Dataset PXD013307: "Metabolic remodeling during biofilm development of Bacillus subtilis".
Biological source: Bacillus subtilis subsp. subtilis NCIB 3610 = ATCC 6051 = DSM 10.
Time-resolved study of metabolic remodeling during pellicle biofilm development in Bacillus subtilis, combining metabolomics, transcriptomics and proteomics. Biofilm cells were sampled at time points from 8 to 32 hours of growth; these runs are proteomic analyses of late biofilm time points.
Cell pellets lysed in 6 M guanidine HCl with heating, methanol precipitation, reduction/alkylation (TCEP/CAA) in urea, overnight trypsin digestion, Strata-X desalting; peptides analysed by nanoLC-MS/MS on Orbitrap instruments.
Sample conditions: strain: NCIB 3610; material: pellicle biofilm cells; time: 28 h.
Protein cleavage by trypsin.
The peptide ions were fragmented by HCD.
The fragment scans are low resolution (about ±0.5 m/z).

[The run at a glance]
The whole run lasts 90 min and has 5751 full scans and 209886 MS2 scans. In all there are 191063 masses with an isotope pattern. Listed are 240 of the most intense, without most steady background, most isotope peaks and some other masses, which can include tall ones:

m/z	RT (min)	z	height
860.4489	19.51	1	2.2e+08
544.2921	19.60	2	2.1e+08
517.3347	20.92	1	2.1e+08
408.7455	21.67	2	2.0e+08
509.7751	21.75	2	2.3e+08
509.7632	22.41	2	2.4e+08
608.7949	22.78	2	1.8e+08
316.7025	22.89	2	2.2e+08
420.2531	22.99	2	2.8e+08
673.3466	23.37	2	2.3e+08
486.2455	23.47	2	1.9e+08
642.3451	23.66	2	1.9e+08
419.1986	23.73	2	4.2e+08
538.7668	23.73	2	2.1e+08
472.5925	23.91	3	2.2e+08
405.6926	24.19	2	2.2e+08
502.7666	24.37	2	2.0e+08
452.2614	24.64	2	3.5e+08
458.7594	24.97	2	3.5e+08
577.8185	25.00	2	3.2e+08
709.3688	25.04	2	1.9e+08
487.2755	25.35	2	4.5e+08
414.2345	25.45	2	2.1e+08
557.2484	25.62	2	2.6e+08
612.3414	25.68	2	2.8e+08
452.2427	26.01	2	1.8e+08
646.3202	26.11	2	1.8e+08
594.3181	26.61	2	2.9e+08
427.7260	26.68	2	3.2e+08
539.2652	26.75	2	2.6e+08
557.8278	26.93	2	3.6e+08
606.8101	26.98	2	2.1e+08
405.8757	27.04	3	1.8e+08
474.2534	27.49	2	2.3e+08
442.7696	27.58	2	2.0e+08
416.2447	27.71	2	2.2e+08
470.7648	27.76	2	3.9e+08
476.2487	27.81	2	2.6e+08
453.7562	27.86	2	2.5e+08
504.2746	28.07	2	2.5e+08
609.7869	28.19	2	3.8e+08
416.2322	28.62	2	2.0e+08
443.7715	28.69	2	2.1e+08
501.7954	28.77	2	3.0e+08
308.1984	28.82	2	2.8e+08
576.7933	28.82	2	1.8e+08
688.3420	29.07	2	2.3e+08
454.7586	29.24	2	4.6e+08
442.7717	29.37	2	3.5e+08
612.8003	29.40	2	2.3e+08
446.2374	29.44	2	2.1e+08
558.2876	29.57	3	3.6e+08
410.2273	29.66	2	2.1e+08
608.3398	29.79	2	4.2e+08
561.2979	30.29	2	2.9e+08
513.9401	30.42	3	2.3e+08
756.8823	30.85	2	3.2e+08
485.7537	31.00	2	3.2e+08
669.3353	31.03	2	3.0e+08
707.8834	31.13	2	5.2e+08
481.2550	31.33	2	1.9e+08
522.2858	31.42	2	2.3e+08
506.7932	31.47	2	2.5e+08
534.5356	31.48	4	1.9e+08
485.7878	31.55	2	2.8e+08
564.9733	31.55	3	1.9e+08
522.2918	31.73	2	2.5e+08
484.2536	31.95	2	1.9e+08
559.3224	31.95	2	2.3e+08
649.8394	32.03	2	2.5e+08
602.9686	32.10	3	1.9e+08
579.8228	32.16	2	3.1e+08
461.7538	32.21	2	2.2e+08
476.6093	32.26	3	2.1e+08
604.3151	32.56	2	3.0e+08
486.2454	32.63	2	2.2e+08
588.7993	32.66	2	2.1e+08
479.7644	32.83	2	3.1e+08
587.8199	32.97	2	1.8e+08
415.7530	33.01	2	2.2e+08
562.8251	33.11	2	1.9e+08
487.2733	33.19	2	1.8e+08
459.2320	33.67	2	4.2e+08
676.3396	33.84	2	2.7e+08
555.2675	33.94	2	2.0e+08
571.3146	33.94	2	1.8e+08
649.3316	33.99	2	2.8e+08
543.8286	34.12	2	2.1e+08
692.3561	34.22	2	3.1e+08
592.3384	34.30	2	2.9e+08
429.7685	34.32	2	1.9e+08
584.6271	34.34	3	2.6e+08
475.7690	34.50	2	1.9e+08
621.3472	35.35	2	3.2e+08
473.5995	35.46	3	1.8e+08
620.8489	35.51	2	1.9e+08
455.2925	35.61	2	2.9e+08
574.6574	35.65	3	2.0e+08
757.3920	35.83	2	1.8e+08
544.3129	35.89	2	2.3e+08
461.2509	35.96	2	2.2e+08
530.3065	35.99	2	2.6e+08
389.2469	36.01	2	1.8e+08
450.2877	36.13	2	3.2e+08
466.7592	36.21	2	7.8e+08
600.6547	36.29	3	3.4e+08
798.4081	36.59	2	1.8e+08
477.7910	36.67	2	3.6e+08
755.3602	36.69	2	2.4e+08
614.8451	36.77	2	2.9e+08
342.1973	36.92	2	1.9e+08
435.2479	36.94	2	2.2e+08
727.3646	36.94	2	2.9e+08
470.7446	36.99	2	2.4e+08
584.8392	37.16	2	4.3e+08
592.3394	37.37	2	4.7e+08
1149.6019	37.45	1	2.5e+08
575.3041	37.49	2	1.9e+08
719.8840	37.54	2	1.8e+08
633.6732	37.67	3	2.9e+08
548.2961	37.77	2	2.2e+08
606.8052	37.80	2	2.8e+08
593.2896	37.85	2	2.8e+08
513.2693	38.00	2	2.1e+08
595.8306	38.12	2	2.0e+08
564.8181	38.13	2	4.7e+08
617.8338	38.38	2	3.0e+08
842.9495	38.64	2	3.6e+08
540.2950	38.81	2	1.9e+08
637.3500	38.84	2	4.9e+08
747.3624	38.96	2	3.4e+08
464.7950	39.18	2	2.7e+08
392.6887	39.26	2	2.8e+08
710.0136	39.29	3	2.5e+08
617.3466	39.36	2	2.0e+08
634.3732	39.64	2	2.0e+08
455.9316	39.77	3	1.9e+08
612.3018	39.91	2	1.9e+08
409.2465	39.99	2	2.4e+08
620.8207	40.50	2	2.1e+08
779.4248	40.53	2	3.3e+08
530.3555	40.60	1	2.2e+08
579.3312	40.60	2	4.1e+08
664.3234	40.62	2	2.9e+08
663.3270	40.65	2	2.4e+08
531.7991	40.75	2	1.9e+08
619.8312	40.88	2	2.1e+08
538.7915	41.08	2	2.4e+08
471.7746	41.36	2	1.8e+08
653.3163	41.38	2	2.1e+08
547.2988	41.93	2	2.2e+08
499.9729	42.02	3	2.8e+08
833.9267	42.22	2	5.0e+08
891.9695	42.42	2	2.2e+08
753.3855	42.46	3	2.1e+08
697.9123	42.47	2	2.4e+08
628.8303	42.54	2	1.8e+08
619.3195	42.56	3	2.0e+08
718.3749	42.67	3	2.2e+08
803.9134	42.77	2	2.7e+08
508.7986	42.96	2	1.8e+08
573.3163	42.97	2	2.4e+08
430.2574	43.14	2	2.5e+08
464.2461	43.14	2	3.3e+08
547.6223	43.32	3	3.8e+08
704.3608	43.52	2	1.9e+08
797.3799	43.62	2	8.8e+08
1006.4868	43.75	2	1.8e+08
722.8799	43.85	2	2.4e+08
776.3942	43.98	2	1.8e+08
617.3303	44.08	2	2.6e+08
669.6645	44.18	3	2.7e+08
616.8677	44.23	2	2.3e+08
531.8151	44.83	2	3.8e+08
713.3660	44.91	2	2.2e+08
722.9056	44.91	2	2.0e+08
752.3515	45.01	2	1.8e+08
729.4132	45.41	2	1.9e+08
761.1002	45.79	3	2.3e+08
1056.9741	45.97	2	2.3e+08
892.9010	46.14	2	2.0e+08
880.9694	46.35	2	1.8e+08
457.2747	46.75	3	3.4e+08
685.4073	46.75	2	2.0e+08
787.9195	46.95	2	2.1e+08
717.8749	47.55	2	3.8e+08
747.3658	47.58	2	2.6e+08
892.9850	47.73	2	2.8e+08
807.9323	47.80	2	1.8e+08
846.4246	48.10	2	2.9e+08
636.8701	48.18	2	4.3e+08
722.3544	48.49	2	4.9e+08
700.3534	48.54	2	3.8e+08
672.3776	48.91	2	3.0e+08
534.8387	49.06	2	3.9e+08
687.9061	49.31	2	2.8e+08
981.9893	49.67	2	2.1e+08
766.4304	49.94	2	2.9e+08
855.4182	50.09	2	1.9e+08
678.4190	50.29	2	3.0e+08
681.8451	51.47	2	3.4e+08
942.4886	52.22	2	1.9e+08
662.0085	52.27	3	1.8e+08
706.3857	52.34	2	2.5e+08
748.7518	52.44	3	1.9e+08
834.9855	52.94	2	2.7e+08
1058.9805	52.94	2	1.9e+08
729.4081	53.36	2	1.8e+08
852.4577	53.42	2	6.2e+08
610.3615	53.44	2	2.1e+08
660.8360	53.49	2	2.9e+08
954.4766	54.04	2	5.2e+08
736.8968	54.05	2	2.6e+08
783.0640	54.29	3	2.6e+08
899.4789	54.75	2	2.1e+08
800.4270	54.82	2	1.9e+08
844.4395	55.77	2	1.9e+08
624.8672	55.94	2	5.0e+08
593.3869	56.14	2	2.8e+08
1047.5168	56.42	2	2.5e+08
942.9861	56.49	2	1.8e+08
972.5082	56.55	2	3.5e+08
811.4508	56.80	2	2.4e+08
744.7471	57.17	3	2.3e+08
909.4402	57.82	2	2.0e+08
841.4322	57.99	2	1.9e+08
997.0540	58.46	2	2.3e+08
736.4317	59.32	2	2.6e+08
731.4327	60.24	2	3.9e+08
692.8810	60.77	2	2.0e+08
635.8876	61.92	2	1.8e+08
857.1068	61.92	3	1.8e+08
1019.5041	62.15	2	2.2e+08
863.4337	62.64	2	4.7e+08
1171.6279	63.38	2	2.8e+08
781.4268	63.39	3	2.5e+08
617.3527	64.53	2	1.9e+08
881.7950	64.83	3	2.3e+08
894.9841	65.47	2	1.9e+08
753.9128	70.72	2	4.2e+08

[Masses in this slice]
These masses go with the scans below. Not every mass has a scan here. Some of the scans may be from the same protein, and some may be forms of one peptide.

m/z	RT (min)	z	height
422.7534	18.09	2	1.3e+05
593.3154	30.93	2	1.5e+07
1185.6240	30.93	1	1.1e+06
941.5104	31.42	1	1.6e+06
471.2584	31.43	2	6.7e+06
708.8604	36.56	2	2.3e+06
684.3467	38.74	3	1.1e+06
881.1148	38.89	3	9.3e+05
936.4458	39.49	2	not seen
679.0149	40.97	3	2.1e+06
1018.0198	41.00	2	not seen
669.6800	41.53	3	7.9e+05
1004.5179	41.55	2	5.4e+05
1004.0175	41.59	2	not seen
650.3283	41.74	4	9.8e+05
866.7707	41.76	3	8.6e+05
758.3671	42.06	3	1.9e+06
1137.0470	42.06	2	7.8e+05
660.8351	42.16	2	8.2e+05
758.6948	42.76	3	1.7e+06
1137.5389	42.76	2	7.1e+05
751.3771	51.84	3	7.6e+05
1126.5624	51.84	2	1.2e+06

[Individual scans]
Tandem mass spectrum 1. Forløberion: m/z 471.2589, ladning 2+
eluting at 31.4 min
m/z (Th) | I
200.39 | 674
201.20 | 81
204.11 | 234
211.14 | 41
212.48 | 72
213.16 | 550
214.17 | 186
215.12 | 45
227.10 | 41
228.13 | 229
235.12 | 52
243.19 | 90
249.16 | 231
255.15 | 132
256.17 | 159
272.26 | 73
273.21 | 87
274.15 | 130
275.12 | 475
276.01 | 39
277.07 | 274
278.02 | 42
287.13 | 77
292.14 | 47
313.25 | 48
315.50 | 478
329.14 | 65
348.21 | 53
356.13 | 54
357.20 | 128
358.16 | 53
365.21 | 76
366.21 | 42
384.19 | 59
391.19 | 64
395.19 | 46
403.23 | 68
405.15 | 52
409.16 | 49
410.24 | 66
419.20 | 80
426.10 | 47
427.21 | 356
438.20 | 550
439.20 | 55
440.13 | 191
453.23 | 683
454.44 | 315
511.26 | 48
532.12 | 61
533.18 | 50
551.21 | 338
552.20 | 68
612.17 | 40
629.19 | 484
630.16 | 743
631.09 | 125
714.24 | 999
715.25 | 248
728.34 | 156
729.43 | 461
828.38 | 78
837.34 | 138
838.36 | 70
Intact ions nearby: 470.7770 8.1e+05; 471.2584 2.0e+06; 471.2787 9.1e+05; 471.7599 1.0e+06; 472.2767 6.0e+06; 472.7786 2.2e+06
Fragment ions: [(204.11, "y2"), (211.14, "b2-NH3"), (228.13, "b2"), (275.12, "y3"), (391.19, "b3"), (438.20, "y4"), (439.20, "y4 13C"), (551.21, "y5"), (552.20, "y5 13C"), (714.24, "y6"), (715.25, "y6 13C")]
Best hit: NIYLYAGK (confidence 98%)
From: Serine/threonine-protein kinase RsbT (rsbT, P42411)

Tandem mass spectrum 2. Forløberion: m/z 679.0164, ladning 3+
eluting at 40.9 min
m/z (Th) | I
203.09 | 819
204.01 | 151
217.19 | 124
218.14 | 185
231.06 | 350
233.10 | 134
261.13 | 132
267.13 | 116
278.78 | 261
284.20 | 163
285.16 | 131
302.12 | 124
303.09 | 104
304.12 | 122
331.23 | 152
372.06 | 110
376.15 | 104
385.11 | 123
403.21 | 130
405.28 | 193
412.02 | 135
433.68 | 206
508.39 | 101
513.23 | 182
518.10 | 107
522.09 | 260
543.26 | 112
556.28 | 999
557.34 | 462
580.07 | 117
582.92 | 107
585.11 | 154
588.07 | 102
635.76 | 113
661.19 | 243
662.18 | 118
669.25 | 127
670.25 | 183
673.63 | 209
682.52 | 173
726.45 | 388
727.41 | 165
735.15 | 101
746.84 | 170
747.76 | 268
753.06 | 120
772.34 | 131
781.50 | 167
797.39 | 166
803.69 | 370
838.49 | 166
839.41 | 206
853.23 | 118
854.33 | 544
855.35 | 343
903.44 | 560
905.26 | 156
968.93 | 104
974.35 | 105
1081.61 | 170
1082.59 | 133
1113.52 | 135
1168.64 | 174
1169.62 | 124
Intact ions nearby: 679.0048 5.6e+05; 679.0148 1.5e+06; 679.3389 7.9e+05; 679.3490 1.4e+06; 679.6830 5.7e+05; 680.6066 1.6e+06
Fragment ions: [(203.09, "a2"), (231.06, "b2"), (278.78, "y5++"), (513.23, "y11++"), (556.28, "y5"), (557.34, "y5 13C"), (585.11, "y13++"), (661.19, "b6-H2O"), (662.18, "b6-H2O 13C"), (669.25, "y6"), (726.45, "y7"), (727.41, "y7 13C"), (797.39, "y8"), (838.49, "y18++"), (854.33, "y9"), (855.35, "y9 13C"), (903.44, "y19++"), (968.93, "y20++"), (1081.61, "y12"), (1082.59, "y12 13C"), (1168.64, "y13"), (1169.62, "y13 13C")]
Best hit: VMEDGFSTSGGLGAGLPGVKR (confidence 99%)
From: Serine/threonine-protein kinase RsbT (rsbT, P42411)

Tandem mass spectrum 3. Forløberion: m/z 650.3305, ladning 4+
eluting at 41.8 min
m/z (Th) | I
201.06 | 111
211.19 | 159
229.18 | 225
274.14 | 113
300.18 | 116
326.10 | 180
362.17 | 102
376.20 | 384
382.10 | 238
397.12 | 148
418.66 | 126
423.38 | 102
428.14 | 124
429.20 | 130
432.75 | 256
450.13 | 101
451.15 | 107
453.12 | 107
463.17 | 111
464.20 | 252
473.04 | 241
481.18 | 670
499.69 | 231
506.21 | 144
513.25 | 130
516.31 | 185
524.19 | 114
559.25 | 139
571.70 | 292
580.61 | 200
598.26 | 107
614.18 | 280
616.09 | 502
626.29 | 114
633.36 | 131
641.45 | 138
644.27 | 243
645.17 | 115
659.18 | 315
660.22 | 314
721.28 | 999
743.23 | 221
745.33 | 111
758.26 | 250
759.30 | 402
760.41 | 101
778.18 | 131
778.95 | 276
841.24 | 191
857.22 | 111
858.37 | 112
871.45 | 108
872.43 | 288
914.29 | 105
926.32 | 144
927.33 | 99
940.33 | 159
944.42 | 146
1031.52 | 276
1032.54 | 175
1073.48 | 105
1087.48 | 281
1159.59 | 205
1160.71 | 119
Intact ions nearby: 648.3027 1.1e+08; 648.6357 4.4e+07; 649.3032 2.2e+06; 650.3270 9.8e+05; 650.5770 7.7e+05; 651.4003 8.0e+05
Fragment ions: [(274.14, "y2"), (382.10, "b3"), (429.20, "b7++"), (463.17, "b4-H2O"), (481.18, "b4"), (516.31, "y9++"), (559.25, "y4"), (616.09, "y11++"), (644.27, "b5"), (645.17, "b5 13C"), (721.28, "y13++"), (743.23, "b6"), (745.33, "y5"), (871.45, "y16++"), (926.32, "b8-H2O"), (944.42, "b8"), (1031.52, "y9"), (1032.54, "y9 13C"), (1159.59, "y10"), (1160.71, "y10 13C")]
Best hit: EDHVYVNSVDPLAQGGTAWSK[Butyryl]VR (confidence 50%)
From: Iron-uptake system-binding protein (feuA, P40409), if the peptide is right

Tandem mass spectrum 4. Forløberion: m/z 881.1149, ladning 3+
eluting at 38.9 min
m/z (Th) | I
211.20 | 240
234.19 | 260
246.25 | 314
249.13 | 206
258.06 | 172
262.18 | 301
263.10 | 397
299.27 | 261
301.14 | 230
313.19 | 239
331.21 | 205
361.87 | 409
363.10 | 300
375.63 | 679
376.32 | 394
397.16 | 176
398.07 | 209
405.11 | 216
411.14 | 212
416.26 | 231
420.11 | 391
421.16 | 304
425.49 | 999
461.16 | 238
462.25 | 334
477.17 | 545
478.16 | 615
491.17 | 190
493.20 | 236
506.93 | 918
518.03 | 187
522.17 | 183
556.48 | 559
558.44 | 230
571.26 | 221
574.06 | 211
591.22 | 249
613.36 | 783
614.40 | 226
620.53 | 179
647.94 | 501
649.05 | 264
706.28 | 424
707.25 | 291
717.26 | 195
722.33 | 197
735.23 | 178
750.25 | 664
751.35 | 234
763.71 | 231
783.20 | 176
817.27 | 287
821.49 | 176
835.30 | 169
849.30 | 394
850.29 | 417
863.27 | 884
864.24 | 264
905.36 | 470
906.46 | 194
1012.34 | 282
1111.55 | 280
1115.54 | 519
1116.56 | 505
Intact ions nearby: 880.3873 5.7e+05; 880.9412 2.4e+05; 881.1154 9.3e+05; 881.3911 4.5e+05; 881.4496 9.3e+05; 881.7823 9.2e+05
Fragment ions: [(234.19, "y2"), (246.25, "y4++"), (375.63, "b6++"), (420.11, "y3"), (491.17, "y4"), (506.93, "b8++"), (556.48, "b9++"), (558.44, "y11++"), (613.36, "b10++ or b5"), (706.28, "y7"), (722.33, "a6"), (750.25, "b6"), (751.35, "b6 13C"), (763.71, "b13++"), (817.27, "y8-NH3"), (849.30, "b7"), (905.36, "y9"), (906.46, "y9 13C"), (1012.34, "b8"), (1111.55, "b9"), (1115.54, "y11")]
Best hit: AVK[Butyryl]EDHVYVNSVDPLAQGGTAWSK (confidence 60%)
From: Iron-uptake system-binding protein (feuA, P40409), if the peptide is right

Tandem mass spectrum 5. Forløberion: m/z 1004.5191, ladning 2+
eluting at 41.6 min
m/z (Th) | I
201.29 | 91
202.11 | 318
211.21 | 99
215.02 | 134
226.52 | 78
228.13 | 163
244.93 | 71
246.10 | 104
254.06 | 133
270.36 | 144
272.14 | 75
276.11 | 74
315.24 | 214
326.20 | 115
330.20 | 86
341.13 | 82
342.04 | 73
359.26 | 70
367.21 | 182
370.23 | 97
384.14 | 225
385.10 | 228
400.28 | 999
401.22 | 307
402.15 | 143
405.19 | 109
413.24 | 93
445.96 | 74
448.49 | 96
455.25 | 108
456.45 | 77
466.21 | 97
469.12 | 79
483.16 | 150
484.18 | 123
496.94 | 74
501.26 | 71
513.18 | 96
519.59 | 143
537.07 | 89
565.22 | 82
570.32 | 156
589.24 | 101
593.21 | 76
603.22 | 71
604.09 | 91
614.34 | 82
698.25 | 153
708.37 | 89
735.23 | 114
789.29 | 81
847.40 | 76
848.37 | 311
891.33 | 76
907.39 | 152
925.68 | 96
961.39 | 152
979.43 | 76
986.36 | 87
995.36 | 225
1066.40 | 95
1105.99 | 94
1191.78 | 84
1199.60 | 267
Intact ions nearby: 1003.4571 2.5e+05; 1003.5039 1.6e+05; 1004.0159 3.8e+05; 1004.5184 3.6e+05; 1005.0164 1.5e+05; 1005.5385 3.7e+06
Fragment ions: [(228.13, "b2"), (246.10, "y2"), (341.13, "b3-H2O"), (359.26, "b3"), (400.28, "y4"), (401.22, "y4 13C"), (513.18, "y5"), (570.32, "y6"), (603.22, "b5"), (698.25, "y8"), (789.29, "b7-H2O"), (995.36, "b9")]
Best hit: KVMEDGFSTSGGLGAGLPGVK as its M+1 isotope (confidence 99%)
From: Serine/threonine-protein kinase RsbT (rsbT, P42411)

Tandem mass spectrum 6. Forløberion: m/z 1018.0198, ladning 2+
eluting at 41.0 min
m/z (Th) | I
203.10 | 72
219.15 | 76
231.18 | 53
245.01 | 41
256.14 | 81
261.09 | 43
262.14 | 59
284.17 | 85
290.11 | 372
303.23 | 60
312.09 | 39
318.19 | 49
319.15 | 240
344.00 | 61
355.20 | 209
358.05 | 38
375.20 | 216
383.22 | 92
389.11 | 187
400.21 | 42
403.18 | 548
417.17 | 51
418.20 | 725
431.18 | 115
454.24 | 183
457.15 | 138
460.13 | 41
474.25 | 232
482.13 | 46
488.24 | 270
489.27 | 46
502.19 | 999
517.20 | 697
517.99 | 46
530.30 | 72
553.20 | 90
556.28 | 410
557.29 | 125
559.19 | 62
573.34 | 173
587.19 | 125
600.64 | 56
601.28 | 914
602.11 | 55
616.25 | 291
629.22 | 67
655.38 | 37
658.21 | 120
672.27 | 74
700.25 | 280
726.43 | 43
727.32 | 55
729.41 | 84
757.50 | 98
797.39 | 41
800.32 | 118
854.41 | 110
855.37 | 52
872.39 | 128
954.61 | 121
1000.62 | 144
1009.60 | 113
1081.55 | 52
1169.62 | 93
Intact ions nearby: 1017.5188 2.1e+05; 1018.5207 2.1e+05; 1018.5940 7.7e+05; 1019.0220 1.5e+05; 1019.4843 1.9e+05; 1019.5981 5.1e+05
The same neutral mass as scan 2, at another charge and at about the same time. The peaks in common include scan 2's b2, y5, y7, y8, y9 and y12.
Fragment ions: [(203.10, "a2"), (231.18, "b2"), (303.23, "y2"), (457.15, "b4-H2O"), (556.28, "y5"), (557.29, "y5 13C"), (726.43, "y7"), (797.39, "y8"), (854.41, "y9"), (855.37, "y9 13C"), (954.61, "b9"), (1081.55, "y12")]
Best hit: VMEDGFSTSGGLGAGLPGVKR (confidence 90%)
From: Serine/threonine-protein kinase RsbT (rsbT, P42411)

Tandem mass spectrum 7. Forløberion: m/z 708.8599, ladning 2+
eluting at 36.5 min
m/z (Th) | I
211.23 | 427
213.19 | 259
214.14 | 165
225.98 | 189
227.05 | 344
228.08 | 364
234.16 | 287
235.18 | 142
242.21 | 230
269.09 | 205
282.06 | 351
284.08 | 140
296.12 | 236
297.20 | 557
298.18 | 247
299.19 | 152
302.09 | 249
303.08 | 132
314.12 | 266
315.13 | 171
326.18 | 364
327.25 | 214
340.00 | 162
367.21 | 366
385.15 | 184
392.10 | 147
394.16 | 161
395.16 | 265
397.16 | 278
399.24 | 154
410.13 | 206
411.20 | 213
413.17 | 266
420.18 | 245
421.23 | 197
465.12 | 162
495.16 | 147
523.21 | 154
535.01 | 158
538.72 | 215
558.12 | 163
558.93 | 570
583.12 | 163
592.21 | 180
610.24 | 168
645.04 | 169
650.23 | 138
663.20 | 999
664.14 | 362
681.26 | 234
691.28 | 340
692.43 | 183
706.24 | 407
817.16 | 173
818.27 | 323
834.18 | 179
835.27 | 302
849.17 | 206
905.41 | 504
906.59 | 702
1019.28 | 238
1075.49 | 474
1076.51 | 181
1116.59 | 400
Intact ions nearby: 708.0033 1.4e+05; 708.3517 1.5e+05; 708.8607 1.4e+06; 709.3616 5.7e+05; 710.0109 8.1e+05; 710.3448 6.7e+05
Fragment ions: [(234.16, "y2"), (284.08, "b3-H2O"), (302.09, "b3"), (399.24, "b4"), (420.18, "y3"), (583.12, "b6"), (592.21, "y5"), (706.24, "y7"), (834.18, "y8"), (905.41, "y9")]
Best hit: SVDPLAQGGTAWSK (confidence 80%)
From: Iron-uptake system-binding protein (feuA, P40409), if the peptide is right

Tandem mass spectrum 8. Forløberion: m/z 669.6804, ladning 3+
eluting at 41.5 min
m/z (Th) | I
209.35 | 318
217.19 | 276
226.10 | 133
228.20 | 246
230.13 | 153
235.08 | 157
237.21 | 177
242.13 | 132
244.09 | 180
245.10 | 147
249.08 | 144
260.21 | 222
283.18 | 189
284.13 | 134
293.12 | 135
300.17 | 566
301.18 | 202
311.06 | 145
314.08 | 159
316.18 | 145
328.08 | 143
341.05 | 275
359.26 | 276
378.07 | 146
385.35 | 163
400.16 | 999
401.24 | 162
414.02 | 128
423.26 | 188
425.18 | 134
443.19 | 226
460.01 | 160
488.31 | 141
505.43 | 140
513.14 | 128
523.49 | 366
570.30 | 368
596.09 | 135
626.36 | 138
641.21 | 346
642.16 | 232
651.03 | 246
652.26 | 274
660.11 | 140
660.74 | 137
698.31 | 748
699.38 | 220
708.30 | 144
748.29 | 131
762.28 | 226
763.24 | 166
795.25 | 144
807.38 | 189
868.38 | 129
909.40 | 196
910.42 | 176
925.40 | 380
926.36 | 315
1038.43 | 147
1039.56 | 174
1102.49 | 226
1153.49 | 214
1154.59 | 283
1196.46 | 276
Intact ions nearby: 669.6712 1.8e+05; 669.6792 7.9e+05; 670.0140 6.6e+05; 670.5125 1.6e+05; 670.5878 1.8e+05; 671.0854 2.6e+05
Fragment ions: [(228.20, "b2 or y2-H2O"), (341.05, "b3-H2O"), (359.26, "b3"), (400.16, "y4"), (401.24, "y4 13C"), (488.31, "b4"), (513.14, "y5"), (570.30, "y6"), (641.21, "y7"), (660.11, "b6"), (698.31, "y8"), (699.38, "y8 13C"), (807.38, "b7"), (868.38, "y10"), (925.40, "y11"), (1196.46, "b12")]
Best hit: KVMEDGFSTSGGLGAGLPGVK (confidence 99%)
From: Serine/threonine-protein kinase RsbT (rsbT, P42411)

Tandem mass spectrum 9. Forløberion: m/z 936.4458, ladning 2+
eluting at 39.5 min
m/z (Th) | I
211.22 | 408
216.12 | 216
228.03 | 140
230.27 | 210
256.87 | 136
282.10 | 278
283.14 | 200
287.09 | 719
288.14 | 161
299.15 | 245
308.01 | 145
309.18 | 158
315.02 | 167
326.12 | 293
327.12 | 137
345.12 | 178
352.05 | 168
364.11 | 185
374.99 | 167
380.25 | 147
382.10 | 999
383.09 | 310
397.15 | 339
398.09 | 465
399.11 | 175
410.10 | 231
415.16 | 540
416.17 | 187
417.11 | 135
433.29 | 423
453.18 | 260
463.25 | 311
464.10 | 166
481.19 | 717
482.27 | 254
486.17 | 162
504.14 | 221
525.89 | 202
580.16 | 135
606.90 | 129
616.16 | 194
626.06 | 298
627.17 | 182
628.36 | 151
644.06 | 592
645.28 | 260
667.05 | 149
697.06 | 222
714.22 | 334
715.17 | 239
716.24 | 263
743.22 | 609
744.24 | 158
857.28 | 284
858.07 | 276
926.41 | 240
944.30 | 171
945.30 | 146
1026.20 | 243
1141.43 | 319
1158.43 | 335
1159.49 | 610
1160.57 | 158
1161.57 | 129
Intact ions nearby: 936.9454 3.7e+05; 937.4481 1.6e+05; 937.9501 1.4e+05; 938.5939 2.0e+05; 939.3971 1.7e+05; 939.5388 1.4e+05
Fragment ions: [(364.11, "b3-H2O"), (382.10, "b3"), (383.09, "b3 13C"), (433.29, "y5"), (453.18, "a4"), (463.25, "b4-H2O"), (481.19, "b4"), (482.27, "b4 13C"), (486.17, "y6-H2O"), (504.14, "y6"), (616.16, "a5"), (626.06, "b5-H2O"), (644.06, "b5"), (714.22, "y8"), (743.22, "b6"), (744.24, "b6 13C"), (857.28, "b7"), (926.41, "b8-H2O"), (944.30, "b8"), (1158.43, "b10")]
Best hit: EDHVYVNSVDPLAQGGTA (confidence 99%)
From: Iron-uptake system-binding protein (feuA, P40409)

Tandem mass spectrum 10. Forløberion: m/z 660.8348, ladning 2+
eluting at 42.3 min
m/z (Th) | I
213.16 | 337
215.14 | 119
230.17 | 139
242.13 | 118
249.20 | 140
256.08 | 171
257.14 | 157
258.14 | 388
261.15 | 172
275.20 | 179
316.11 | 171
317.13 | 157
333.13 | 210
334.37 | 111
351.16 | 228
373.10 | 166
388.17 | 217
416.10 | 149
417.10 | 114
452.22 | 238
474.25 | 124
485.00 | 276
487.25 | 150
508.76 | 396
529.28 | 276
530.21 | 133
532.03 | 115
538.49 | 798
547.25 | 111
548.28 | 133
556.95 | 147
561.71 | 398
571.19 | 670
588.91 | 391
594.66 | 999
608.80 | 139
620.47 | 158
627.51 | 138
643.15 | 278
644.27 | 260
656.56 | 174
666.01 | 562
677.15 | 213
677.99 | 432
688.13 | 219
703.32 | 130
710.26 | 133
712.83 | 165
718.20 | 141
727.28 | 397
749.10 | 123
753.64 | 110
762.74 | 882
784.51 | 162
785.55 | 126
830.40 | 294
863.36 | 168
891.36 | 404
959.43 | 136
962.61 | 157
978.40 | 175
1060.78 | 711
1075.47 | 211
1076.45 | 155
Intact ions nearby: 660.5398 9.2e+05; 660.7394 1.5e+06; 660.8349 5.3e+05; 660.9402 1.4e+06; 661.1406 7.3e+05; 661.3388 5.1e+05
Fragment ions: [(261.15, "b2"), (317.13, "y3"), (416.10, "y4 or y7++"), (529.28, "y5"), (644.27, "y6"), (677.15, "b5"), (830.40, "y7"), (959.43, "y8"), (1075.47, "b9"), (1076.45, "b9 13C")]
Best hit: IM[Oxidation]TEWDIVAAR (confidence 90%)
From: Serine/threonine-protein kinase RsbT (rsbT, P42411)

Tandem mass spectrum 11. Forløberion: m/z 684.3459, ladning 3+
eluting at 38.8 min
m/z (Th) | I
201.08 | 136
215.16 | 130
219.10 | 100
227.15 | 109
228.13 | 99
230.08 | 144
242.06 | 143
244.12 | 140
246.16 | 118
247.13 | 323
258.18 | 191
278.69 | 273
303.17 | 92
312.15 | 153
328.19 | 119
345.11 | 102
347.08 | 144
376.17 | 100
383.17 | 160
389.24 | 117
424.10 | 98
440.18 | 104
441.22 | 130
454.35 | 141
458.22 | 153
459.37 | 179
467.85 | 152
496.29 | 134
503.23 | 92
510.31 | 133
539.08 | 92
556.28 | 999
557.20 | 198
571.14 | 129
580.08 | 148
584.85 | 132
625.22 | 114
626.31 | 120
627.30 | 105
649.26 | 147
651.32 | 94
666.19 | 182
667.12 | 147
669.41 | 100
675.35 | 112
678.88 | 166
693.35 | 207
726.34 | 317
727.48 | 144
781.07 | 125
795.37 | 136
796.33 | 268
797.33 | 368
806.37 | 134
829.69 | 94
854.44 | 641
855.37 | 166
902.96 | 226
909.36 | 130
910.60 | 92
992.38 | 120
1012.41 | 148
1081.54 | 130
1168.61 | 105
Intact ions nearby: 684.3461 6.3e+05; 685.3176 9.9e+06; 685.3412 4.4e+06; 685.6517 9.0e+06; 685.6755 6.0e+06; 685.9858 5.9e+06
Relative to scan 2, this peptide measures about 15.99 Da heavier. The peaks in common include scan 2's y6, y7, y8, y9, y12, y13, y13++ and y19++. Shifted by that mass: that scan's b2 to 247.13.
Fragment ions: [(219.10, "a2"), (247.13, "b2"), (278.69, "y5++"), (303.17, "y2"), (376.17, "b3"), (424.10, "y14+++"), (441.22, "y4-H2O"), (459.37, "y4"), (556.28, "y5"), (557.20, "y5 13C"), (584.85, "y13++"), (651.32, "y6-H2O or y20+++"), (669.41, "y6"), (678.88, "y15++"), (726.34, "y7"), (727.48, "y7 13C"), (781.07, "y17++"), (797.33, "y8"), (854.44, "y9"), (855.37, "y9 13C"), (902.96, "y19++"), (1081.54, "y12"), (1168.61, "y13")]
Best hit: VM[Oxidation]EDGFSTSGGLGAGLPGVKR (confidence 99%)
From: Serine/threonine-protein kinase RsbT (rsbT, P42411)

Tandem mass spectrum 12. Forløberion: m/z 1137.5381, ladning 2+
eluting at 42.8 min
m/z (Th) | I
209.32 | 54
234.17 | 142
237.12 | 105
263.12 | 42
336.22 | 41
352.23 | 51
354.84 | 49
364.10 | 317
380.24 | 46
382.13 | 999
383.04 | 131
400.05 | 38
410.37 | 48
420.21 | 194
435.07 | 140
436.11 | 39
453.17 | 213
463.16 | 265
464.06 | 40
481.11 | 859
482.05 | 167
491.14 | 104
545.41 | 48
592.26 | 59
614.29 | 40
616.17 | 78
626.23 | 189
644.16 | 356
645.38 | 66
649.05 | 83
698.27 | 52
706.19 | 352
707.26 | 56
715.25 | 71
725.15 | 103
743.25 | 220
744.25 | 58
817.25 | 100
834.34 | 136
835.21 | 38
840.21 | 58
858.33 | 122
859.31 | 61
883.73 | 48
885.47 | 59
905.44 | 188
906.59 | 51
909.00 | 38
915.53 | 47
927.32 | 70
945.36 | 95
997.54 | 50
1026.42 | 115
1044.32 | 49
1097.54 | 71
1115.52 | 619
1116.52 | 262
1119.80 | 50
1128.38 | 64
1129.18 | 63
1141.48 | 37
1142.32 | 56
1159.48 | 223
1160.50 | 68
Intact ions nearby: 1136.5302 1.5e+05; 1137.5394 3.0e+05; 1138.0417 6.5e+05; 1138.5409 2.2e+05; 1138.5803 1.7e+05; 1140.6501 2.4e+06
Against scan 9, the neutral mass is about 402.18 Da heavier. Shared peaks include that scan's b3, b4, b5 and b6.
Fragment ions: [(234.17, "y2"), (364.10, "b3-H2O"), (382.13, "b3"), (383.04, "b3 13C"), (420.21, "y3"), (453.17, "a4"), (463.16, "b4-H2O"), (464.06, "b4-H2O 13C"), (481.11, "b4"), (482.05, "b4 13C"), (491.14, "y4"), (592.26, "y5"), (616.17, "a5"), (626.23, "b5-H2O"), (644.16, "b5"), (706.19, "y7"), (707.26, "y7 13C"), (715.25, "a6"), (725.15, "b6-H2O"), (743.25, "b6"), (744.25, "b6 13C"), (817.25, "y8-NH3"), (834.34, "y8"), (835.21, "y8 13C"), (840.21, "b7-H2O"), (858.33, "b7"), (859.31, "b7 13C"), (905.44, "y9"), (906.59, "y9 13C"), (927.32, "b8-H2O"), (945.36, "b8"), (1026.42, "b9-H2O"), (1044.32, "b9"), (1097.54, "y11-H2O"), (1115.52, "y11"), (1116.52, "y11 13C"), (1141.48, "b10-H2O"), (1142.32, "b10-NH3"), (1159.48, "b10"), (1160.50, "b10 13C")]
Best hit: EDHVYVN[Deamidated]SVDPLAQGGTAWSK (confidence 99%)
From: Iron-uptake system-binding protein (feuA, P40409)

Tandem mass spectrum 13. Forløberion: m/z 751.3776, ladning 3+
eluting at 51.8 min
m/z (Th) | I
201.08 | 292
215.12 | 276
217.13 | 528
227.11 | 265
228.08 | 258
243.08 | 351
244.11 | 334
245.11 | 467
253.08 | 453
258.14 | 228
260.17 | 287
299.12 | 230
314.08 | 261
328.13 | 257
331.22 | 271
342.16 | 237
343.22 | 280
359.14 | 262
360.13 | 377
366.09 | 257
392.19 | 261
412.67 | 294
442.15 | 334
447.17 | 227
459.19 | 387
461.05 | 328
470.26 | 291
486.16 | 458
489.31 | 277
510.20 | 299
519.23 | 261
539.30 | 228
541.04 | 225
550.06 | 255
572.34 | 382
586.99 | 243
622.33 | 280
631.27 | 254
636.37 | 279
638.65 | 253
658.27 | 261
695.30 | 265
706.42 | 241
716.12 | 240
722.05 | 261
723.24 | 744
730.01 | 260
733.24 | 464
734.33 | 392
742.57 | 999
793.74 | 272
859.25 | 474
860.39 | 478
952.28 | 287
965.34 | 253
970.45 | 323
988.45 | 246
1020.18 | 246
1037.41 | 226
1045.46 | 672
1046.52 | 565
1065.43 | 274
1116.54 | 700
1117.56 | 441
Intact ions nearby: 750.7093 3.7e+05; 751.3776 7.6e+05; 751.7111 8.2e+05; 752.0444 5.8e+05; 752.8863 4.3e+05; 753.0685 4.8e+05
Fragment ions: [(217.13, "a2"), (227.11, "b2-H2O"), (245.11, "b2"), (260.17, "y2"), (331.22, "y3"), (360.13, "b3"), (459.19, "y4"), (572.34, "y5"), (636.37, "b5"), (695.30, "a6"), (723.24, "b6"), (859.25, "y8"), (988.45, "y9"), (1037.41, "b9"), (1045.46, "y10"), (1046.52, "y10 13C"), (1116.54, "y11"), (1117.56, "y11 13C")]
Best hit: LMDEFSLNSVAGEGTEIQAIK (confidence 99%)
From: Serine/threonine-protein kinase RsbT (rsbT, P42411)

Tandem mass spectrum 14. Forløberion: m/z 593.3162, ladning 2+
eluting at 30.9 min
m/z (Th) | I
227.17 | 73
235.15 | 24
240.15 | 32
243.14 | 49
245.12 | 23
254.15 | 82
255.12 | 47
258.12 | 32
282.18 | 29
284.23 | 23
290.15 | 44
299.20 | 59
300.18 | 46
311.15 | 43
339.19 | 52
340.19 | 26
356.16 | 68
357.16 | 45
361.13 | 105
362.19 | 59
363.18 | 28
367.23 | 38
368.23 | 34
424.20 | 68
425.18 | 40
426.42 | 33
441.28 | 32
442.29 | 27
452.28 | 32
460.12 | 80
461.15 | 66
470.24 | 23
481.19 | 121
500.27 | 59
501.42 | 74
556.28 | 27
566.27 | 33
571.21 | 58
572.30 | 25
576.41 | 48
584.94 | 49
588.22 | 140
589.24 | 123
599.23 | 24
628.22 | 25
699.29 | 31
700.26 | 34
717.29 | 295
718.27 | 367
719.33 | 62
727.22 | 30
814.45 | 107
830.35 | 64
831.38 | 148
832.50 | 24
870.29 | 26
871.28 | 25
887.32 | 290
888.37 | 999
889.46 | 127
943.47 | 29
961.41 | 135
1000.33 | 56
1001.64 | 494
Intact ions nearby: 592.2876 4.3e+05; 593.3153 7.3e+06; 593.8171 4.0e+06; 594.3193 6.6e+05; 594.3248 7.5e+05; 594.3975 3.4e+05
Fragment ions: [(290.15, "y2"), (299.20, "b3"), (339.19, "b4-NH3"), (356.16, "b4"), (361.13, "y3"), (452.28, "b5-NH3"), (460.12, "y4"), (571.21, "y5-NH3"), (572.30, "y5-NH3 13C"), (588.22, "y5"), (699.29, "y6-H2O"), (700.26, "y6-NH3"), (717.29, "y6"), (830.35, "y7"), (887.32, "y8")]
Best hit: GQIGIEQVADR (confidence 99%)
From: Serine/threonine-protein kinase RsbT (rsbT, P42411)

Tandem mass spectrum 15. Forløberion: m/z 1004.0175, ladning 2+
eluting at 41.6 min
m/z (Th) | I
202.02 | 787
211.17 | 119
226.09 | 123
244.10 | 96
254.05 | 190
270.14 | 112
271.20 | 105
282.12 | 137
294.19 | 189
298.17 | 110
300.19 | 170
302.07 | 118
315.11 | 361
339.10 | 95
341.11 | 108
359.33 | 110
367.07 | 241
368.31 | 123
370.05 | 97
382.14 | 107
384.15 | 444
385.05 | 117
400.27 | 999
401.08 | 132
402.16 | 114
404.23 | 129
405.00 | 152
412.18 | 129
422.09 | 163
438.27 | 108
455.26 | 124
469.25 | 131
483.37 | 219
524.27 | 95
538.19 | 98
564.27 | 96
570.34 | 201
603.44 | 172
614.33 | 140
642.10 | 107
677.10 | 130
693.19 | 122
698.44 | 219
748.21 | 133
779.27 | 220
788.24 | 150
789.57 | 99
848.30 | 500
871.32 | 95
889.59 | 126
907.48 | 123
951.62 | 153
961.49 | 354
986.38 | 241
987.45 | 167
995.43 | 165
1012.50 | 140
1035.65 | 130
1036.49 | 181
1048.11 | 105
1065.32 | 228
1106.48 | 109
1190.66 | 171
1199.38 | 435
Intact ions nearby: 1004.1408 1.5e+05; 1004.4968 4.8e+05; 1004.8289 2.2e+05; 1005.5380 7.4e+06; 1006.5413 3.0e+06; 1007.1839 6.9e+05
The same neutral mass as scan 8, in a different charge state and at about the same time. Shared peaks include that scan's b3, y4, y6 and y8.
Fragment ions: [(211.17, "b2-NH3"), (359.33, "b3"), (400.27, "y4"), (401.08, "y4 13C"), (570.34, "y6"), (698.44, "y8"), (995.43, "b9"), (1012.50, "y12")]
Best hit: KVMEDGFSTSGGLGAGLPGVK (confidence 90%)
From: Serine/threonine-protein kinase RsbT (rsbT, P42411)

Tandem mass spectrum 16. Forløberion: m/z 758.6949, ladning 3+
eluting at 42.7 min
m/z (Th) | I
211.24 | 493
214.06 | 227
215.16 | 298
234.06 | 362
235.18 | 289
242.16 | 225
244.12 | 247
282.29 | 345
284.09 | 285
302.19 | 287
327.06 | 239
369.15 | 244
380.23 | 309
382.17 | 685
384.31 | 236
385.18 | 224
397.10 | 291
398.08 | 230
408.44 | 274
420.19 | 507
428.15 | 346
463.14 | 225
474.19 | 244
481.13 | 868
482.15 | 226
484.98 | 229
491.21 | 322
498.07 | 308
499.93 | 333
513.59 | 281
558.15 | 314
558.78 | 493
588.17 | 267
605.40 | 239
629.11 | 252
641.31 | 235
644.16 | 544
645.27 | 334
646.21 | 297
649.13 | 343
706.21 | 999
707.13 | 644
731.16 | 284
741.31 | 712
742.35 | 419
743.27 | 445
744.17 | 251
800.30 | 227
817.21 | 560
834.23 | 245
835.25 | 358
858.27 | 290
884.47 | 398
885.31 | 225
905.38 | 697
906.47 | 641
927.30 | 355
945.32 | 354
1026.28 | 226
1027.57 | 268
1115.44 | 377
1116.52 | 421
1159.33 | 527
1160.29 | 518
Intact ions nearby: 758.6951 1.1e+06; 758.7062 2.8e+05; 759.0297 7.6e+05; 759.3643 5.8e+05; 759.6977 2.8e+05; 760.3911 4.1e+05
The same neutral mass as scan 12, in a different charge state and at about the same time. Recurring here: that scan's b10, y2, y3, y4, y7, y8, y9 and y11.
Fragment ions: [(234.06, "y2"), (382.17, "b3"), (420.19, "y3"), (463.14, "b4-H2O"), (474.19, "y4-NH3"), (481.13, "b4"), (482.15, "b4 13C"), (491.21, "y4"), (558.78, "y11++"), (629.11, "b11++"), (644.16, "b5"), (649.13, "y6"), (706.21, "y7"), (743.27, "b6"), (744.17, "b6 13C"), (834.23, "y8"), (858.27, "b7"), (905.38, "y9"), (945.32, "b8"), (1115.44, "y11"), (1159.33, "b10")]
Best hit: EDHVYVN[Deamidated]SVDPLAQGGTAWSK (confidence 90%)
From: Iron-uptake system-binding protein (feuA, P40409)

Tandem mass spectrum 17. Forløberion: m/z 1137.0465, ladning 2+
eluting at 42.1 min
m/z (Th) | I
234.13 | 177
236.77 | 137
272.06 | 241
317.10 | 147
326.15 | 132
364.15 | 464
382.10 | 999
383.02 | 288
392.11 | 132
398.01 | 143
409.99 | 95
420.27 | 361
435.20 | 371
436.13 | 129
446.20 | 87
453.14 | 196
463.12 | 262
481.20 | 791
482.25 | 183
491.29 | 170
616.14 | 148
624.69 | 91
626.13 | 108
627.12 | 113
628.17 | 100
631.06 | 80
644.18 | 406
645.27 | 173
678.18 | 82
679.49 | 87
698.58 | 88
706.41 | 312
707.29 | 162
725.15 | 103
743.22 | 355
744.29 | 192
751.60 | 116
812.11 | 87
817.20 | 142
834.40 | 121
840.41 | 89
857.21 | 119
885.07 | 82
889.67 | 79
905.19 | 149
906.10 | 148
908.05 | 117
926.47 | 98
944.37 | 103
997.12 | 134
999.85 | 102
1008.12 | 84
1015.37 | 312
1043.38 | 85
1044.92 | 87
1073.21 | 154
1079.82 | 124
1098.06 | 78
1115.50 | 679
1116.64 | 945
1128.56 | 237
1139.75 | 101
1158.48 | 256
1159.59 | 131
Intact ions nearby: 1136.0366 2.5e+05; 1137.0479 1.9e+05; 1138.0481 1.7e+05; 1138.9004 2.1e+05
Compared with scan 12, the neutral mass is about 0.98 Da lighter. Recurring here: that scan's b6, y2, y3, y4, y7, y8, y9 and y11.
Fragment ions: [(234.13, "y2"), (364.15, "b3-H2O"), (382.10, "b3"), (383.02, "b3 13C"), (420.27, "y3"), (453.14, "a4"), (463.12, "b4-H2O"), (481.20, "b4"), (482.25, "b4 13C"), (491.29, "y4"), (616.14, "a5 or y12++"), (626.13, "b5-H2O"), (631.06, "y6-H2O"), (644.18, "b5"), (645.27, "b5 13C"), (706.41, "y7"), (707.29, "y7 13C"), (725.15, "b6-H2O"), (743.22, "b6"), (744.29, "b6 13C"), (834.40, "y8"), (840.41, "b7-NH3"), (857.21, "b7"), (905.19, "y9"), (926.47, "b8-H2O"), (944.37, "b8"), (1015.37, "y19++ or a9"), (1043.38, "b9"), (1115.50, "y11"), (1158.48, "b10"), (1159.59, "b10 13C")]
Best hit: EDHVYVNSVDPLAQGGTAWSK (confidence 99%)
From: Iron-uptake system-binding protein (feuA, P40409)

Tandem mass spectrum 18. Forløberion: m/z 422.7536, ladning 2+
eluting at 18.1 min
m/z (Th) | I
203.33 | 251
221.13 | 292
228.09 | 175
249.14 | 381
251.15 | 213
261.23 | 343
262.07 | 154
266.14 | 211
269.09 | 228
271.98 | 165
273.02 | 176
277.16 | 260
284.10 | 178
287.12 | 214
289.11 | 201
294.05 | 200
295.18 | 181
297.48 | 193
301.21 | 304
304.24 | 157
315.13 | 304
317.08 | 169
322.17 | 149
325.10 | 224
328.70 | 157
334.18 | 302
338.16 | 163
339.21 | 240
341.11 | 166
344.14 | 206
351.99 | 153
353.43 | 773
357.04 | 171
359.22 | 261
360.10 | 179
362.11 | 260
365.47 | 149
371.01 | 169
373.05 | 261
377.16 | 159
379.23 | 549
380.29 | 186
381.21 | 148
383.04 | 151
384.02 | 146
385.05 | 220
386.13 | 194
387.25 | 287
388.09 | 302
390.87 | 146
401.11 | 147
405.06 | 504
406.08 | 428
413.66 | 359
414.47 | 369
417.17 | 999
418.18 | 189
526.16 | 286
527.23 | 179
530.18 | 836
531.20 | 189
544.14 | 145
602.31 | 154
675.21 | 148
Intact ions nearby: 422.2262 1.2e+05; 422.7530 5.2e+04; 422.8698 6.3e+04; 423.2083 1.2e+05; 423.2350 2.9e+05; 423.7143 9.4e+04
Fragment ions: none
Best hit: unassigned

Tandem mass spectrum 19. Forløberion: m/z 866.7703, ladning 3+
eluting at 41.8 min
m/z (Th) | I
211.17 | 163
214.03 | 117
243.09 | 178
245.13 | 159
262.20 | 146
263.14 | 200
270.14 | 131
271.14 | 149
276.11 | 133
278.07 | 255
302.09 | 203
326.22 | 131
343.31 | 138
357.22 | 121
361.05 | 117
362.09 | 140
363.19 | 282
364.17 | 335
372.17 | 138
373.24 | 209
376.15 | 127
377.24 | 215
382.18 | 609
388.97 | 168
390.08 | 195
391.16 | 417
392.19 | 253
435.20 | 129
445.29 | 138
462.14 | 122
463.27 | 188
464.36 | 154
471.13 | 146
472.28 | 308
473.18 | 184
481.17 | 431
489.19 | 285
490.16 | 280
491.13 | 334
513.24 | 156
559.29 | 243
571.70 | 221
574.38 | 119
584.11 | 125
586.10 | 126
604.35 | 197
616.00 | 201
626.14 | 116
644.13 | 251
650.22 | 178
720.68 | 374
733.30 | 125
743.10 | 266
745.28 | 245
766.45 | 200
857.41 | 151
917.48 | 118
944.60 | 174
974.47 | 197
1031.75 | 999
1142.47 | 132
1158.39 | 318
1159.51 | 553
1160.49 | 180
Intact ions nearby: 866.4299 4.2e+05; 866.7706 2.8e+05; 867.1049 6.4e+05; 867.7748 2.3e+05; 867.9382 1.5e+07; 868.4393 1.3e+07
Relative to scan 17, the neutral mass is about 325.21 Da heavier. Shared peaks include scan 17's b3, b4, b5, b7 and b10. Shifted by that mass: that scan's y2 to 559.29 (y4 here), y3 to 745.28 (y5 here), y8 to 1159.51 (y10 here).
Fragment ions: [(245.13, "b2"), (372.17, "b6++"), (373.24, "y5++"), (382.18, "b3"), (472.28, "y3"), (481.17, "b4"), (559.29, "y4"), (616.00, "y11++"), (626.14, "b5-H2O"), (644.13, "b5"), (720.68, "y13++ or b13++"), (745.28, "y5"), (857.41, "b7"), (917.48, "y7"), (974.47, "y8"), (1142.47, "y10-NH3"), (1158.39, "b10"), (1159.51, "y10"), (1160.49, "y10 13C")]
Best hit: EDHVYVNSVDPLAQGGTAWSK[Butyryl]VR (confidence 85%)
From: Iron-uptake system-binding protein (feuA, P40409)

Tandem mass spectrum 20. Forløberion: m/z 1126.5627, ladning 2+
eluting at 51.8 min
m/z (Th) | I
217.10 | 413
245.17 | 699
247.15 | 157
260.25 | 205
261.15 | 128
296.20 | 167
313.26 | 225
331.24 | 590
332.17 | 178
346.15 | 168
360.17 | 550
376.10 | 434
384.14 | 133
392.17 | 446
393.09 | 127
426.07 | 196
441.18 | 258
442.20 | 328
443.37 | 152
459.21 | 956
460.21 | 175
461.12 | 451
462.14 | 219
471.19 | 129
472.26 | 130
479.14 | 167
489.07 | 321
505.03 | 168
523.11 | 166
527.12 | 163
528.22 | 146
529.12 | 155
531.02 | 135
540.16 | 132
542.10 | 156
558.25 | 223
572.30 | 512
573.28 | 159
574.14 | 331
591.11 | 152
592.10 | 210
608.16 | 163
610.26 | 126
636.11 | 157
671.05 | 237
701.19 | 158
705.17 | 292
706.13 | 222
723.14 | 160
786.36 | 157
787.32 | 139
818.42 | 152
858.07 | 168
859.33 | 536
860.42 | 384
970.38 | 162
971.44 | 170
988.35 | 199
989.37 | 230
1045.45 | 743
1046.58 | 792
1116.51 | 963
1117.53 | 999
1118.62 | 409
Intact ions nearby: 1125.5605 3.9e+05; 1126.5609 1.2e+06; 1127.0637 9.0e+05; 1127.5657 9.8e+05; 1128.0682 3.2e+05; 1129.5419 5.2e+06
The same neutral mass as scan 13, in a different charge state and at about the same time. The peaks in common include that scan's y2, y3, y4, y5, y8, y9, y10 and y11.
Fragment ions: [(217.10, "a2"), (245.17, "b2"), (260.25, "y2"), (331.24, "y3"), (360.17, "b3"), (441.18, "y4-H2O"), (459.21, "y4"), (460.21, "y4 13C"), (461.12, "a4"), (471.19, "b4-H2O"), (489.07, "b4"), (572.30, "y5"), (573.28, "y5 13C"), (608.16, "a5 or y12++"), (636.11, "b5"), (701.19, "y6"), (705.17, "b6-H2O"), (723.14, "b6"), (818.42, "b7-H2O"), (859.33, "y8"), (970.38, "y9-H2O"), (971.44, "y9-NH3"), (988.35, "y9"), (1045.45, "y10"), (1116.51, "y11"), (1117.53, "parent-H2O++")]
Best hit: LMDEFSLNSVAGEGTEIQAIK (confidence 99%)
From: Serine/threonine-protein kinase RsbT (rsbT, P42411)

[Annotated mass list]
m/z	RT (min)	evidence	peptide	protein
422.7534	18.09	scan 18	unknown	-
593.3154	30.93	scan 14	GQIGIEQVADR	rsbT
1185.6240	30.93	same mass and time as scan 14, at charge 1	GQIGIEQVADR	rsbT
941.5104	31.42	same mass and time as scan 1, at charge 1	NIYLYAGK	rsbT
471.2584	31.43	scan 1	NIYLYAGK	rsbT
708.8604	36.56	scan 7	SVDPLAQGGTAWSK (uncertain)	feuA, if the peptide is right
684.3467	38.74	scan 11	VM[Oxidation]EDGFSTSGGLGAGLPGVKR	rsbT
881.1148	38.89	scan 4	AVK[Butyryl]EDHVYVNSVDPLAQGGTAWSK (uncertain)	feuA, if the peptide is right
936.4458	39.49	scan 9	EDHVYVNSVDPLAQGGTA	feuA
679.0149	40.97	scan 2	VMEDGFSTSGGLGAGLPGVKR	rsbT
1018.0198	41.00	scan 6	VMEDGFSTSGGLGAGLPGVKR	rsbT
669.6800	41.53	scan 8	KVMEDGFSTSGGLGAGLPGVK	rsbT
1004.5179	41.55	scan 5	KVMEDGFSTSGGLGAGLPGVK as its M+1 isotope	rsbT
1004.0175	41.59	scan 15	KVMEDGFSTSGGLGAGLPGVK	rsbT
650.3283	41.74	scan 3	EDHVYVNSVDPLAQGGTAWSK[Butyryl]VR (only a guess)	feuA, if the peptide is right
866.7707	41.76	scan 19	EDHVYVNSVDPLAQGGTAWSK[Butyryl]VR	feuA
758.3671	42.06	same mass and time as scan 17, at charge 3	EDHVYVNSVDPLAQGGTAWSK	feuA
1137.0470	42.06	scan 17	EDHVYVNSVDPLAQGGTAWSK	feuA
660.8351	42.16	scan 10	IM[Oxidation]TEWDIVAAR	rsbT
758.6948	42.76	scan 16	EDHVYVN[Deamidated]SVDPLAQGGTAWSK	feuA
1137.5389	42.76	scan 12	EDHVYVN[Deamidated]SVDPLAQGGTAWSK	feuA
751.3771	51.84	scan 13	LMDEFSLNSVAGEGTEIQAIK	rsbT
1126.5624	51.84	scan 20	LMDEFSLNSVAGEGTEIQAIK	rsbT

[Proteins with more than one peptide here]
- Scans 1, 2, 5, 6, 8, 10, 11, 13, 14, 15 and 20: 6 peptides of Serine/threonine-protein kinase RsbT (rsbT, P42411). These scans cover residues 9-19, 49-67 and 88-130 of its 133 residues.
- Scans 9, 12, 16, 17 and 19: 3 peptides of Iron-uptake system-binding protein (feuA, P40409). These scans cover residues 283-305 of its 317 residues. Scans 3, 4 and 7 may belong here too.